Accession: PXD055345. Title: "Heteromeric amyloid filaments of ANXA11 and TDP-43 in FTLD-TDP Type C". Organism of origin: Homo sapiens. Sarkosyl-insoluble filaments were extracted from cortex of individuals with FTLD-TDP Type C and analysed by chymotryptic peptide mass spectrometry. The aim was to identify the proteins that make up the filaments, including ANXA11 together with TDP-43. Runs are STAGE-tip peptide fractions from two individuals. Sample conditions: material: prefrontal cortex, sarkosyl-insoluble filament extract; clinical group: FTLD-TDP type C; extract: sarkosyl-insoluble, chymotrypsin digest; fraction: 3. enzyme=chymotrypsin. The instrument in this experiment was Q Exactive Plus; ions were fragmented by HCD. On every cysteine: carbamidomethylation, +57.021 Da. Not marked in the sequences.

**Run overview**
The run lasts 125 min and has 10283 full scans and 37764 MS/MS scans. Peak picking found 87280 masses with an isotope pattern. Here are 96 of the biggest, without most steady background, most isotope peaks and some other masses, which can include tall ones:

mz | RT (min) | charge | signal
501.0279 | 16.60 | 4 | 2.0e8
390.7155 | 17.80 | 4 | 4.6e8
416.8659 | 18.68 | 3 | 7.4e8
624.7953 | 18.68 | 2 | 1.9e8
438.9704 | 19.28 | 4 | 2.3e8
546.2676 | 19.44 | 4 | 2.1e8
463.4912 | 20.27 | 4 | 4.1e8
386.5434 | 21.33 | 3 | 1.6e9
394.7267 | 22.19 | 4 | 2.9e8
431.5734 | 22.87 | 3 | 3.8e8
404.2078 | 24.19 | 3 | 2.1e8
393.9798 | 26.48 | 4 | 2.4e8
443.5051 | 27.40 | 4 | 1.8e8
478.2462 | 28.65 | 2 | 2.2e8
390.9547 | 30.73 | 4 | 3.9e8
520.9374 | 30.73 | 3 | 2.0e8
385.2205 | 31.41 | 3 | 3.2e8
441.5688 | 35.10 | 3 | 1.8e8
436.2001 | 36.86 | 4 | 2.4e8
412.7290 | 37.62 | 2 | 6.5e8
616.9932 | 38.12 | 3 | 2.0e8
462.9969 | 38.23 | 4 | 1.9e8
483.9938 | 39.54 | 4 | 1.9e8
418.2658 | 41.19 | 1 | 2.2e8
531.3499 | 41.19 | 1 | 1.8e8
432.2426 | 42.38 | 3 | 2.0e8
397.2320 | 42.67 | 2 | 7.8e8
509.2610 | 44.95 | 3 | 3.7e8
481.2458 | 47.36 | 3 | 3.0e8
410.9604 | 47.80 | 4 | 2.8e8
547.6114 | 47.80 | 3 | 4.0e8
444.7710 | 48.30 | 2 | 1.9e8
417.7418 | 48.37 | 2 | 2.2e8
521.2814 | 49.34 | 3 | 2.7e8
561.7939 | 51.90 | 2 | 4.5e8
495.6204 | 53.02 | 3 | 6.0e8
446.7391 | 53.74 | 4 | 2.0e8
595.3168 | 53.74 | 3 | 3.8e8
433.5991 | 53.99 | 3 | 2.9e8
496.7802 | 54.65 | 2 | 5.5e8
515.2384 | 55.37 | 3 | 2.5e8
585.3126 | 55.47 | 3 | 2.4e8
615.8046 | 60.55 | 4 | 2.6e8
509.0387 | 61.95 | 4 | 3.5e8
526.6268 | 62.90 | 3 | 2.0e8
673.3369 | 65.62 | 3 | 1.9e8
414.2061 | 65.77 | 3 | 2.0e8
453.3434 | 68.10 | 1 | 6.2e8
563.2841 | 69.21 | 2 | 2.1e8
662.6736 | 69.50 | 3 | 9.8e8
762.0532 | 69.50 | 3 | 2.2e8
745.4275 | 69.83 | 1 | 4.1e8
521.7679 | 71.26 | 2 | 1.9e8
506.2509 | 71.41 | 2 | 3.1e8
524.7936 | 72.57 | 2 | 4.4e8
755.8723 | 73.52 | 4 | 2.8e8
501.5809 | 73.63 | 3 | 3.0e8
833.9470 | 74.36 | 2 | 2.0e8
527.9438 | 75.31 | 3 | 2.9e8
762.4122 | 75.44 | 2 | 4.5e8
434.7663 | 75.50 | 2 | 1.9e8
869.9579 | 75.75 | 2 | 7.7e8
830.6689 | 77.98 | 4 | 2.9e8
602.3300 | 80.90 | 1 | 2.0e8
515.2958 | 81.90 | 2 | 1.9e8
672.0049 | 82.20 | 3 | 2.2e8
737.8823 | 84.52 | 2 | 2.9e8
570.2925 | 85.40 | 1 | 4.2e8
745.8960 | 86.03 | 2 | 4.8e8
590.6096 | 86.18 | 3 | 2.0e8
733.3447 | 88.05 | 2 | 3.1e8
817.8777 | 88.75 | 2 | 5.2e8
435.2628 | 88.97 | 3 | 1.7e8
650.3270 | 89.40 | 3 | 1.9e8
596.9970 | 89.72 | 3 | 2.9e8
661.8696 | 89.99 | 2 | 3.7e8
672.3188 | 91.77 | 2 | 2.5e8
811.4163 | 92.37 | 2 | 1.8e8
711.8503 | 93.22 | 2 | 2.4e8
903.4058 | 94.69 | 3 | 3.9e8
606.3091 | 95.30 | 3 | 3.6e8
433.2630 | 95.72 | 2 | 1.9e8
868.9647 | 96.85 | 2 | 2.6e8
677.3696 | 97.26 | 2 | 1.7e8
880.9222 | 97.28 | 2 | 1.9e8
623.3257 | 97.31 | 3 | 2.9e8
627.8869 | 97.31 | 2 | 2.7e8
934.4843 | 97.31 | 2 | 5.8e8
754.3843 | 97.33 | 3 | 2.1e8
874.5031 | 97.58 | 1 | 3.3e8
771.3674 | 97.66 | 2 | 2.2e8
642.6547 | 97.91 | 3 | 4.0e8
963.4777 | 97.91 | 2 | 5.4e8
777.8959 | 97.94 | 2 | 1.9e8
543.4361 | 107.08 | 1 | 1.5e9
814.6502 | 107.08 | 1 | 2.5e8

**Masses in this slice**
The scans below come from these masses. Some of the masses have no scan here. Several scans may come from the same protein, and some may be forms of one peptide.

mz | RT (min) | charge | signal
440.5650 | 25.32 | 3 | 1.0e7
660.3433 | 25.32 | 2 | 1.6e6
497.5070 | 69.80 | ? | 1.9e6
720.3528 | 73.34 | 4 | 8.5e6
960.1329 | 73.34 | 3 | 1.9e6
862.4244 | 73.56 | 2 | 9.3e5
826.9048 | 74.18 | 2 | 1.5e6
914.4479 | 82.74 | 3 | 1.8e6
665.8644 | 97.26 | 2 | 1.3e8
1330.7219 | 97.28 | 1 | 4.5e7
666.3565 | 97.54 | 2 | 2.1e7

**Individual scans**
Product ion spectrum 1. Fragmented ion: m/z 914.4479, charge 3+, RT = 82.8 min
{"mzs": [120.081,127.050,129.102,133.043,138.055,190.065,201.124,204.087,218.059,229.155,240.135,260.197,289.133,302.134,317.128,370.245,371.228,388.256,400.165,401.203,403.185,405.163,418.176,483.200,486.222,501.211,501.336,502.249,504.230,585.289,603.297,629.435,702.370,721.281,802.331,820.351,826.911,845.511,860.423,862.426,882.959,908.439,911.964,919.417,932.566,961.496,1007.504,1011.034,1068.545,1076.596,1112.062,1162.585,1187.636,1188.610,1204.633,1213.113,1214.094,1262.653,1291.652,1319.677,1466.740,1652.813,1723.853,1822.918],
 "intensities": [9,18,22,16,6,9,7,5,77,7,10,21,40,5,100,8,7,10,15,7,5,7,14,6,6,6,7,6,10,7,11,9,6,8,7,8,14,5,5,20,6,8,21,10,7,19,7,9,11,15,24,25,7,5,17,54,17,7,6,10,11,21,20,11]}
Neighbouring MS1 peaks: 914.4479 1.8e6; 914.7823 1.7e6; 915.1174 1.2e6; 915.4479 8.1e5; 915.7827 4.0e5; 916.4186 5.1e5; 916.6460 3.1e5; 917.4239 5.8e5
Ion assignments: 260.197 is y2 +KL, 388.256 is y3 +Q, 501.336 is y4 +I, 629.435 is y5 +K, 845.511 is y7 +SE, 1076.596 is y10 +GSS, 1319.677 is y12 +DQ, 1466.740 is y13 +F, 1652.813 is y15 +GE, 826.911 is y15^2, 1723.853 is y16 +A, 862.426 is y16^2, 1822.918 is y17 +V, 911.964 is y17^2, 961.496 is y18^2 +V, 1011.034 is y19^2 +V, 1068.545 is y20^2 +D, 1112.062 is y21^2 +S, 1162.585 is y22^2 +T, 1213.113 is y23^2 +T, 1262.653 is y24^2 +V, 218.059 is b2 +CG, 317.128 is b3 +V, 418.176 is b4 +T, 721.281 is b7 +TSD, 820.351 is b8 +V, 919.417 is b9 +V, 370.245 is y3-H2O, 371.228 is y3-NH3, 1187.636 is y11-NH3, 400.165 is b4-H2O, 501.211 is b5-H2O, 133.043 is a1, 190.065 is a2, 289.133 is a3, 908.439 is prec-H2O^3, 201.124 is int. VT, 302.134 is int. SDV, 401.203 is int. SDVV, 403.185 is int. TSDV, 405.163 is int. TTSD, 120.081 is imm F
Interpretation: CGVTTSDVVVAGEFDQGSSSEKIQKL
Assignment confidence: 99%
Next best: none found
Protein: Chymotrypsinogen A (P00766, Bos taurus), a common contaminant

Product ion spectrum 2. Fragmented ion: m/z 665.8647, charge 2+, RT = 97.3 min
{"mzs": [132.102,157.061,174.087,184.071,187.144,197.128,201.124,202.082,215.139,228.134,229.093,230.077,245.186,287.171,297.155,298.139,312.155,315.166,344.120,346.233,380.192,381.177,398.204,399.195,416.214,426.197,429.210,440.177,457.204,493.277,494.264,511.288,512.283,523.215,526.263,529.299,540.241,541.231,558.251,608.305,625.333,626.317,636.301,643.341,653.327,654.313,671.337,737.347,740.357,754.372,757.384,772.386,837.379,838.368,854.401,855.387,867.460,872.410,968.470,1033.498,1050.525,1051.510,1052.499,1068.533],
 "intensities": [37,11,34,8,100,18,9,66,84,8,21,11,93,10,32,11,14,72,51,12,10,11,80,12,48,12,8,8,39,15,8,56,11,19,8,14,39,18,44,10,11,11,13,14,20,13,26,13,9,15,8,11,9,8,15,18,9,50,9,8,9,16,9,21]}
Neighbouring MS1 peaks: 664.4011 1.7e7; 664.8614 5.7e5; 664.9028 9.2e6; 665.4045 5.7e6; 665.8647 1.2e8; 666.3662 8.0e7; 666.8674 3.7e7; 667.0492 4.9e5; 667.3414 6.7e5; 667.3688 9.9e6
Ion assignments: 132.102 is y1 +L, 245.186 is y2 +L, 346.233 is y3 +T, 202.082 is b2 +NS, 315.166 is b3 +L, 416.214 is b4 +T, 529.299 is b5 +I, 643.341 is b6 +N, 757.384 is b7 +N, 872.410 is b8 +D, 184.071 is b2-H2O, 297.155 is b3-H2O, 298.139 is b3-NH3, 398.204 is b4-H2O, 511.288 is b5-H2O, 625.333 is b6-H2O, 626.317 is b6-NH3, 740.357 is b7-NH3, 854.401 is b8-H2O, 855.387 is b8-NH3, 968.470 is b9-NH3, 1068.533 is b10-H2O, 174.087 is a2, 287.171 is a3, 187.144 is int. LT-CO, 197.128 is int. LT-H2O, 201.124 is int. SL, 215.139 is int. LT, 228.134 is int. IN, 229.093 is int. NN, 230.077 is int. ND, 344.120 is int. NND, 457.204 is int. INND
Interpretation: NSLTINNDITLL
Assignment confidence: 99%
Next best: none found
Protein: Chymotrypsinogen A (P00766, Bos taurus), a common contaminant

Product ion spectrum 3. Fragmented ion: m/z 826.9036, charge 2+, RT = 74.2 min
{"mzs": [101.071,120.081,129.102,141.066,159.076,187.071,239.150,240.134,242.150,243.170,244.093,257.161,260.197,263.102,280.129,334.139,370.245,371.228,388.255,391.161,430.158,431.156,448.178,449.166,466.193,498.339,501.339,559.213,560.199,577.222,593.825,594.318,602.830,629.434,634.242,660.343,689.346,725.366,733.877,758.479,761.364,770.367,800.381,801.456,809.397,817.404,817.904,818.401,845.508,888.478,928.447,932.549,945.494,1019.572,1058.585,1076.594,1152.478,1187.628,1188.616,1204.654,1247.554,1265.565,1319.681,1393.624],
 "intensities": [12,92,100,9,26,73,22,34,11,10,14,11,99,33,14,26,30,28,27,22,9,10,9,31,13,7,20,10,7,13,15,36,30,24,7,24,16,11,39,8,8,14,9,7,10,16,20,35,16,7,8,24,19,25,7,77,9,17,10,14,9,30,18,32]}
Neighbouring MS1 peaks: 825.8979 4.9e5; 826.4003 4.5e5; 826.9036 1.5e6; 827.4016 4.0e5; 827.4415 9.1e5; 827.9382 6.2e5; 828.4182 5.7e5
Compared with scan 1, this peptide measures about 1088.53 Da lighter. Recurring here: scan 1's y2, y3, y4, y5, y7, y10 and y12.
Ion assignments: 260.197 is y2 +KL, 388.255 is y3 +Q, 501.339 is y4 +I, 629.434 is y5 +K, 758.479 is y6 +E, 845.508 is y7 +S, 932.549 is y8 +S, 1019.572 is y9 +S, 1076.594 is y10 +G, 1204.654 is y11 +Q, 602.830 is y11^2, 1319.681 is y12 +D, 660.343 is y12^2, 733.877 is y13^2 +F, 187.071 is b2 +GE, 334.139 is b3 +F, 449.166 is b4 +D, 577.222 is b5 +Q, 634.242 is b6 +G, 1152.478 is b11, 1265.565 is b12 +I, 1393.624 is b13 +Q, 761.364 is b14^2 +K, 243.170 is y2-NH3, 370.245 is y3-H2O, 371.228 is y3-NH3, 1058.585 is y10-H2O, 1187.628 is y11-NH3, 593.825 is y11-H2O^2, 594.318 is y11-NH3^2, 725.366 is y13-NH3^2, 431.156 is b4-H2O, 559.213 is b5-H2O, 560.199 is b5-NH3, 1247.554 is b12-H2O, 159.076 is a2, 817.904 is prec-H2O^2, 818.401 is prec-NH3^2, 242.150 is int. IQ, 244.093 is int. DQ, 257.161 is int. QK, 263.102 is int. FD, 391.161 is int. FDQ, 498.339 is int. KIQK, 101.071 is imm Q, 120.081 is imm F
Interpretation: GEFDQGSSSEKIQKL
Assignment confidence: 90%
Next best: none found
Protein: Chymotrypsinogen A (P00766, Bos taurus), a common contaminant

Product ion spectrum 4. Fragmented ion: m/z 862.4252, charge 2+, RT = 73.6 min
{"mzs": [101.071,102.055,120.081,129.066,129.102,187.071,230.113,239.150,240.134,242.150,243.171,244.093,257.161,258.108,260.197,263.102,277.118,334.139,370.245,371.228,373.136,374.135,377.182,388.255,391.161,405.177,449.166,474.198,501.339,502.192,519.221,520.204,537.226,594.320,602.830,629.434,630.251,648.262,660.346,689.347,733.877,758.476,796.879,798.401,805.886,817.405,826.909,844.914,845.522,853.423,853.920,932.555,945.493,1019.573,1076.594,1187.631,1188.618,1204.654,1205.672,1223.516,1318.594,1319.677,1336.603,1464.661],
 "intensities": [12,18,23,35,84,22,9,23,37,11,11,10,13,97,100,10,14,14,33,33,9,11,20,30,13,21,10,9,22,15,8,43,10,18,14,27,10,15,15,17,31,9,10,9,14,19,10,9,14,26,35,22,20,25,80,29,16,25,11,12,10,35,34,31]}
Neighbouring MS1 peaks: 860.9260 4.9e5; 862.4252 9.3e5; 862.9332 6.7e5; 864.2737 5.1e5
Relative to scan 3, the neutral mass is about 71.04 Da heavier. The peaks in common include that scan's y6, y9, y10, y11, y11^2, y12, y12^2 and y13^2. Moved by the same mass: scan 3's b2 to 258.108 (b3 here), b3 to 405.177 (b4 here), b4 to 520.204 (b5 here), b5 to 648.262 (b6 here), b11 to 1223.516 (b12 here).
Ion assignments: 260.197 is y2 +KL, 388.255 is y3 +Q, 501.339 is y4 +I, 629.434 is y5 +K, 758.476 is y6 +E, 1019.573 is y9 +SSS, 1076.594 is y10 +G, 1204.654 is y11 +Q, 602.830 is y11^2, 1319.677 is y12 +D, 660.346 is y12^2, 733.877 is y13^2 +F, 798.401 is y14^2 +E, 826.909 is y15^2 +G, 129.066 is b2 +AG, 258.108 is b3 +E, 405.177 is b4 +F, 520.204 is b5 +D, 648.262 is b6 +Q, 1223.516 is b12, 1336.603 is b13 +I, 1464.661 is b14 +Q, 796.879 is b15^2 +K, 243.171 is y2-NH3, 370.245 is y3-H2O, 371.228 is y3-NH3, 1187.631 is y11-NH3, 594.320 is y11-NH3^2, 502.192 is b5-H2O, 630.251 is b6-H2O, 1318.594 is b13-H2O, 101.071 is a2, 230.113 is a3, 377.182 is a4, 853.423 is prec-H2O^2, 853.920 is prec-NH3^2, 187.071 is int. GE, 242.150 is int. IQ, 244.093 is int. DQ, 257.161 is int. QK, 263.102 is int. FD, 277.118 is int. EF, 334.139 is int. GEF, 391.161 is int. FDQ, 449.166 is int. GEFD, 102.055 is imm E, 120.081 is imm F
Interpretation: AGEFDQGSSSEKIQKL
Assignment confidence: 99%
Next best: none found
Protein: Chymotrypsinogen A (P00766, Bos taurus), a common contaminant

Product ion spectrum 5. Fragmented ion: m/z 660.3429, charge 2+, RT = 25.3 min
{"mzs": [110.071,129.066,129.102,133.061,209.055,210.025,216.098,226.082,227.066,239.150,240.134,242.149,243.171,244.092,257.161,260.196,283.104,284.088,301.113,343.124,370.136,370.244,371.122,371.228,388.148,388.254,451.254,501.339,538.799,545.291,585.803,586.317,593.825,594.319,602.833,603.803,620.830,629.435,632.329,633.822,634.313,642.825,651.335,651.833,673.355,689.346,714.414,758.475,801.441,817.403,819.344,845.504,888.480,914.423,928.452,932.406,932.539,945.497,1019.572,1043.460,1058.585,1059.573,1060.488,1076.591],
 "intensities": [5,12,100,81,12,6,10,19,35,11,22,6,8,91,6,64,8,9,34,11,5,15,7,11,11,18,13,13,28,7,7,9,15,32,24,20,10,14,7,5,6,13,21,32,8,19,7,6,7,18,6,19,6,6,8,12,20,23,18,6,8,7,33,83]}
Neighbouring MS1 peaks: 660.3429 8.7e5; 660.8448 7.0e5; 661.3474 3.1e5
Compared with scan 3, this peptide measures about 333.12 Da lighter. The peaks in common include scan 3's y4, y5, y6, y7, y8, y9, y10 and y11^2. Shifted by that mass: that scan's b6 to 301.113 (b3 here), b11 to 819.344 (b8 here), b13 to 1060.488 (b10 here).
Ion assignments: 260.196 is y2 +KL, 388.254 is y3 +Q, 501.339 is y4 +I, 629.435 is y5 +K, 758.475 is y6 +E, 845.504 is y7 +S, 932.539 is y8 +S, 1019.572 is y9 +S, 1076.591 is y10 +G, 538.799 is y10^2, 602.833 is y11^2 +Q, 244.092 is b2 +DQ, 301.113 is b3 +G, 388.148 is b4 +S, 819.344 is b8, 1060.488 is b10 +IQ, 243.171 is y2-NH3, 370.244 is y3-H2O, 371.228 is y3-NH3, 1058.585 is y10-H2O, 1059.573 is y10-NH3, 593.825 is y11-H2O^2, 594.319 is y11-NH3^2, 226.082 is b2-H2O, 227.066 is b2-NH3, 283.104 is b3-H2O, 284.088 is b3-NH3, 370.136 is b4-H2O, 371.122 is b4-NH3, 914.423 is b9-H2O, 1043.460 is b10-NH3, 216.098 is a2, 651.335 is prec-H2O^2, 651.833 is prec-NH3^2, 242.149 is int. IQ, 257.161 is int. QK
Interpretation: DQGSSSEKIQKL
Assignment confidence: 99%
Next best: none found
Protein: Chymotrypsinogen A (P00766, Bos taurus), a common contaminant

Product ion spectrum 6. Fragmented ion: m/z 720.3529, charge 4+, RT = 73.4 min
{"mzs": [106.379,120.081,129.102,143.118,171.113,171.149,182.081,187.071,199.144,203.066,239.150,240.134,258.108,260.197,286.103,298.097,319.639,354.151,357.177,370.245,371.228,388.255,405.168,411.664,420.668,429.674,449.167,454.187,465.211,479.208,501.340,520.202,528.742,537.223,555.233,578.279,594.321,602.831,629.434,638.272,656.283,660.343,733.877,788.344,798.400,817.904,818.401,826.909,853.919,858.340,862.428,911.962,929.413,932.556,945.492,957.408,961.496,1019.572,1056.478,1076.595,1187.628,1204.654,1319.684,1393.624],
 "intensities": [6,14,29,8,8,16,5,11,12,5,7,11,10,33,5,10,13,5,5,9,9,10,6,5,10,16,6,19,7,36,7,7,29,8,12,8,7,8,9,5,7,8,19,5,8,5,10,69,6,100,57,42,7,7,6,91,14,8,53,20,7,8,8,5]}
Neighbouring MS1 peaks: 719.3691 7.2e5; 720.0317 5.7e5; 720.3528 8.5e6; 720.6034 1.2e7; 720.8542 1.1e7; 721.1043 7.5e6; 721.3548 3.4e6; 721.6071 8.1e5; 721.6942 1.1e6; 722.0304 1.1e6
Relative to scan 1, this peptide measures about 137.06 Da heavier. Recurring here: scan 1's y4, y5, y10, y12, y15^2, y16^2, y17^2 and y18^2. Shifted by that mass: scan 1's b3 to 454.187 (b4 here), b4 to 555.233 (b5 here), b7 to 858.340 (b8 here), b8 to 957.408 (b9 here), b9 to 1056.478 (b10 here).
Ion assignments: 260.197 is y2 +KL, 388.255 is y3 +Q, 501.340 is y4 +I, 629.434 is y5 +K, 1019.572 is y9, 1076.595 is y10 +G, 1204.654 is y11 +Q, 602.831 is y11^2, 1319.684 is y12 +D, 660.343 is y12^2, 733.877 is y13^2 +F, 798.400 is y14^2 +E, 826.909 is y15^2 +G, 862.428 is y16^2 +A, 911.962 is y17^2 +V, 961.496 is y18^2 +V, 298.097 is b2 +HC, 454.187 is b4 +GV, 555.233 is b5 +T, 656.283 is b6 +T, 858.340 is b8 +SD, 429.674 is b8^2, 957.408 is b9 +V, 479.208 is b9^2, 1056.478 is b10 +V, 528.742 is b10^2, 578.279 is b11^2 +V, 370.245 is y3-H2O, 371.228 is y3-NH3, 1187.628 is y11-NH3, 594.321 is y11-NH3^2, 817.904 is y15-H2O^2, 818.401 is y15-NH3^2, 853.919 is y16-NH3^2, 537.223 is b5-H2O, 638.272 is b6-H2O, 319.639 is b6-H2O^2, 420.668 is b8-H2O^2, 929.413 is a9, 143.118 is int. VA-CO, 171.113 is int. VA, 171.149 is int. VV-CO, 187.071 is int. GE, 199.144 is int. VV, 203.066 is int. SD, 258.108 is int. AGE, 357.177 is int. VAGE, 449.167 is int. GEFD, 520.202 is int. EFDQ, 120.081 is imm F
Interpretation: HCGVTTSDVVVAGEFDQGSSSEKIQKL
Assignment confidence: 99%
Next best: none found
Protein: Chymotrypsinogen A (P00766, Bos taurus), a common contaminant

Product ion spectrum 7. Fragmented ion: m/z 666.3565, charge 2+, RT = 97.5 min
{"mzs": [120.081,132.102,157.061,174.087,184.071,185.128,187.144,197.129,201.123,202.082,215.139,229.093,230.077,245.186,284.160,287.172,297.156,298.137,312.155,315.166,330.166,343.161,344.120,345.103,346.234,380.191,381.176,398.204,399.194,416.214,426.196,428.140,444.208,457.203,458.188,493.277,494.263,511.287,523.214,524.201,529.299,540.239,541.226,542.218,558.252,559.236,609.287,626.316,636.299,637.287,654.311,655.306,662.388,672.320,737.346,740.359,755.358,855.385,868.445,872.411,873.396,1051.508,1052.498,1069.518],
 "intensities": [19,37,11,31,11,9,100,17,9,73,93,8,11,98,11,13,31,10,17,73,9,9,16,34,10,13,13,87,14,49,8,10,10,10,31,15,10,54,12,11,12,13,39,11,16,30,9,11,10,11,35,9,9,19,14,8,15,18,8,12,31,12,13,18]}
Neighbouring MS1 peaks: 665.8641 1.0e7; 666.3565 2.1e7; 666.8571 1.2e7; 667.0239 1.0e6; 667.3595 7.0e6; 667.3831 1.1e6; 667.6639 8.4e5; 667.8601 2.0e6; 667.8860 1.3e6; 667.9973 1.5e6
Relative to scan 2, this peptide measures about 0.98 Da heavier. Shared peaks include scan 2's b2, b3, b4, b5, y1, y2 and y3. Shifted by that mass: that scan's b8 to 873.396.
Ion assignments: 132.102 is y1 +L, 245.186 is y2 +L, 346.234 is y3 +T, 202.082 is b2 +NS, 315.166 is b3 +L, 416.214 is b4 +T, 529.299 is b5 +I, 873.396 is b8 +NN(deam)D, 184.071 is b2-H2O, 297.156 is b3-H2O, 298.137 is b3-NH3, 398.204 is b4-H2O, 511.287 is b5-H2O, 626.316 is b6-NH3, 740.359 is b7-H2O, 855.385 is b8-H2O, 1069.518 is b10-H2O, 174.087 is a2, 287.172 is a3, 187.144 is int. LT-CO, 197.129 is int. LT-H2O, 201.123 is int. SL, 215.139 is int. LT, 230.077 is int. NN(deam), 312.155 is int. DIT-H2O, 330.166 is int. DIT, 343.161 is int. INN(deam), 345.103 is int. NN(deam)D, 444.208 is int. TINN(deam), 458.188 is int. INN(deam)D
Interpretation: NSLTINN(deam)DITLL
Assignment confidence: 70%
Next best: NSLTIN(deam)NDITLL, 20%
Protein: Chymotrypsinogen A (P00766, Bos taurus), a common contaminant

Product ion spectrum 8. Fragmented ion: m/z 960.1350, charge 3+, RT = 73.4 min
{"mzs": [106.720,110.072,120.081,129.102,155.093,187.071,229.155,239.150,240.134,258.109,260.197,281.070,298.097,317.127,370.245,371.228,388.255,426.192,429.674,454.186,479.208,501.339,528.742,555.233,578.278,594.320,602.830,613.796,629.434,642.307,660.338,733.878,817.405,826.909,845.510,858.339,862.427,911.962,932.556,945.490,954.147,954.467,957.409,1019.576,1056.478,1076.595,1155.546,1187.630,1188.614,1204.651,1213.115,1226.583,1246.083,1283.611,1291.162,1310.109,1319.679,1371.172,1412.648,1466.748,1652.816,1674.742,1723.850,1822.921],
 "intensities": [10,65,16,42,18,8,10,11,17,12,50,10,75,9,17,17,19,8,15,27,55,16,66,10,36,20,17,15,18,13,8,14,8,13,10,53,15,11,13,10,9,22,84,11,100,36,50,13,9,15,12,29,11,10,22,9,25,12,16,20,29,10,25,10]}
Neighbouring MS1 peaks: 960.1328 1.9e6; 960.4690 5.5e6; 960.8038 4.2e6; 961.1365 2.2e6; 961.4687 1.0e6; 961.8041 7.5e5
Same neutral mass as scan 6, in a different charge state and at about the same time. Shared peaks include scan 6's y11, y11^2, y12, y12^2, y13^2, y15^2, y16^2 and y17^2.
Ion assignments: 260.197 is y2 +KL, 388.255 is y3 +Q, 501.339 is y4 +I, 629.434 is y5 +K, 845.510 is y7 +SE, 1019.576 is y9 +SS, 1076.595 is y10 +G, 1204.651 is y11 +Q, 602.830 is y11^2, 1319.679 is y12 +D, 660.338 is y12^2, 1466.748 is y13 +F, 733.878 is y13^2, 1652.816 is y15 +GE, 826.909 is y15^2, 1723.850 is y16 +A, 862.427 is y16^2, 1822.921 is y17 +V, 911.962 is y17^2, 1213.115 is y23^2, 1291.162 is y25^2 +GV, 1371.172 is y26^2 +C, 298.097 is b2 +HC, 454.186 is b4 +GV, 555.233 is b5 +T, 858.339 is b8 +TSD, 429.674 is b8^2, 957.409 is b9 +V, 479.208 is b9^2, 1056.478 is b10 +V, 528.742 is b10^2, 1155.546 is b11 +V, 578.278 is b11^2, 1226.583 is b12 +A, 613.796 is b12^2, 1283.611 is b13 +G, 642.307 is b13^2, 1412.648 is b14 +E, 1674.742 is b16 +FD, 1246.083 is b24^2, 1310.109 is b25^2 +Q, 370.245 is y3-H2O, 371.228 is y3-NH3, 1187.630 is y11-NH3, 594.320 is y11-NH3^2, 426.192 is a4, 954.467 is prec-NH3^3, 187.071 is int. GE, 258.109 is int. AGE, 317.127 is int. CGV, 110.072 is imm H, 120.081 is imm F
Interpretation: HCGVTTSDVVVAGEFDQGSSSEKIQKL
Assignment confidence: 99%
Next best: none found
Protein: Chymotrypsinogen A (P00766, Bos taurus), a common contaminant

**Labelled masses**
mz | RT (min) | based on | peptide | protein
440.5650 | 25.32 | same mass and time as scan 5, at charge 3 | DQGSSSEKIQKL | Chymotrypsinogen A (P00766) of Bos taurus, a contaminant
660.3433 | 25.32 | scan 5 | DQGSSSEKIQKL | Chymotrypsinogen A (P00766) of Bos taurus, a contaminant
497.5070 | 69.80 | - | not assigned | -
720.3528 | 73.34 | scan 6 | HCGVTTSDVVVAGEFDQGSSSEKIQKL | Chymotrypsinogen A (P00766) of Bos taurus, a contaminant
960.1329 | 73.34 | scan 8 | HCGVTTSDVVVAGEFDQGSSSEKIQKL | Chymotrypsinogen A (P00766) of Bos taurus, a contaminant
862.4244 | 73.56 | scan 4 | AGEFDQGSSSEKIQKL | Chymotrypsinogen A (P00766) of Bos taurus, a contaminant
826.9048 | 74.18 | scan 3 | GEFDQGSSSEKIQKL | Chymotrypsinogen A (P00766) of Bos taurus, a contaminant
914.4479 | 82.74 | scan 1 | CGVTTSDVVVAGEFDQGSSSEKIQKL | Chymotrypsinogen A (P00766) of Bos taurus, a contaminant
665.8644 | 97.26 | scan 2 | NSLTINNDITLL | Chymotrypsinogen A (P00766) of Bos taurus, a contaminant
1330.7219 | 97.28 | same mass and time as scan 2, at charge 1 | NSLTINNDITLL | Chymotrypsinogen A (P00766) of Bos taurus, a contaminant
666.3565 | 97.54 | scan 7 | NSLTINN(deam)DITLL (site uncertain) | Chymotrypsinogen A (P00766) of Bos taurus, a contaminant

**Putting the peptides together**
- Scans 1, 2, 3, 4, 5, 6, 7 and 8: 6 peptides of Chymotrypsinogen A (P00766, Bos taurus), a common contaminant. These scans cover residues 57-83 and 95-106 of its 245 residues.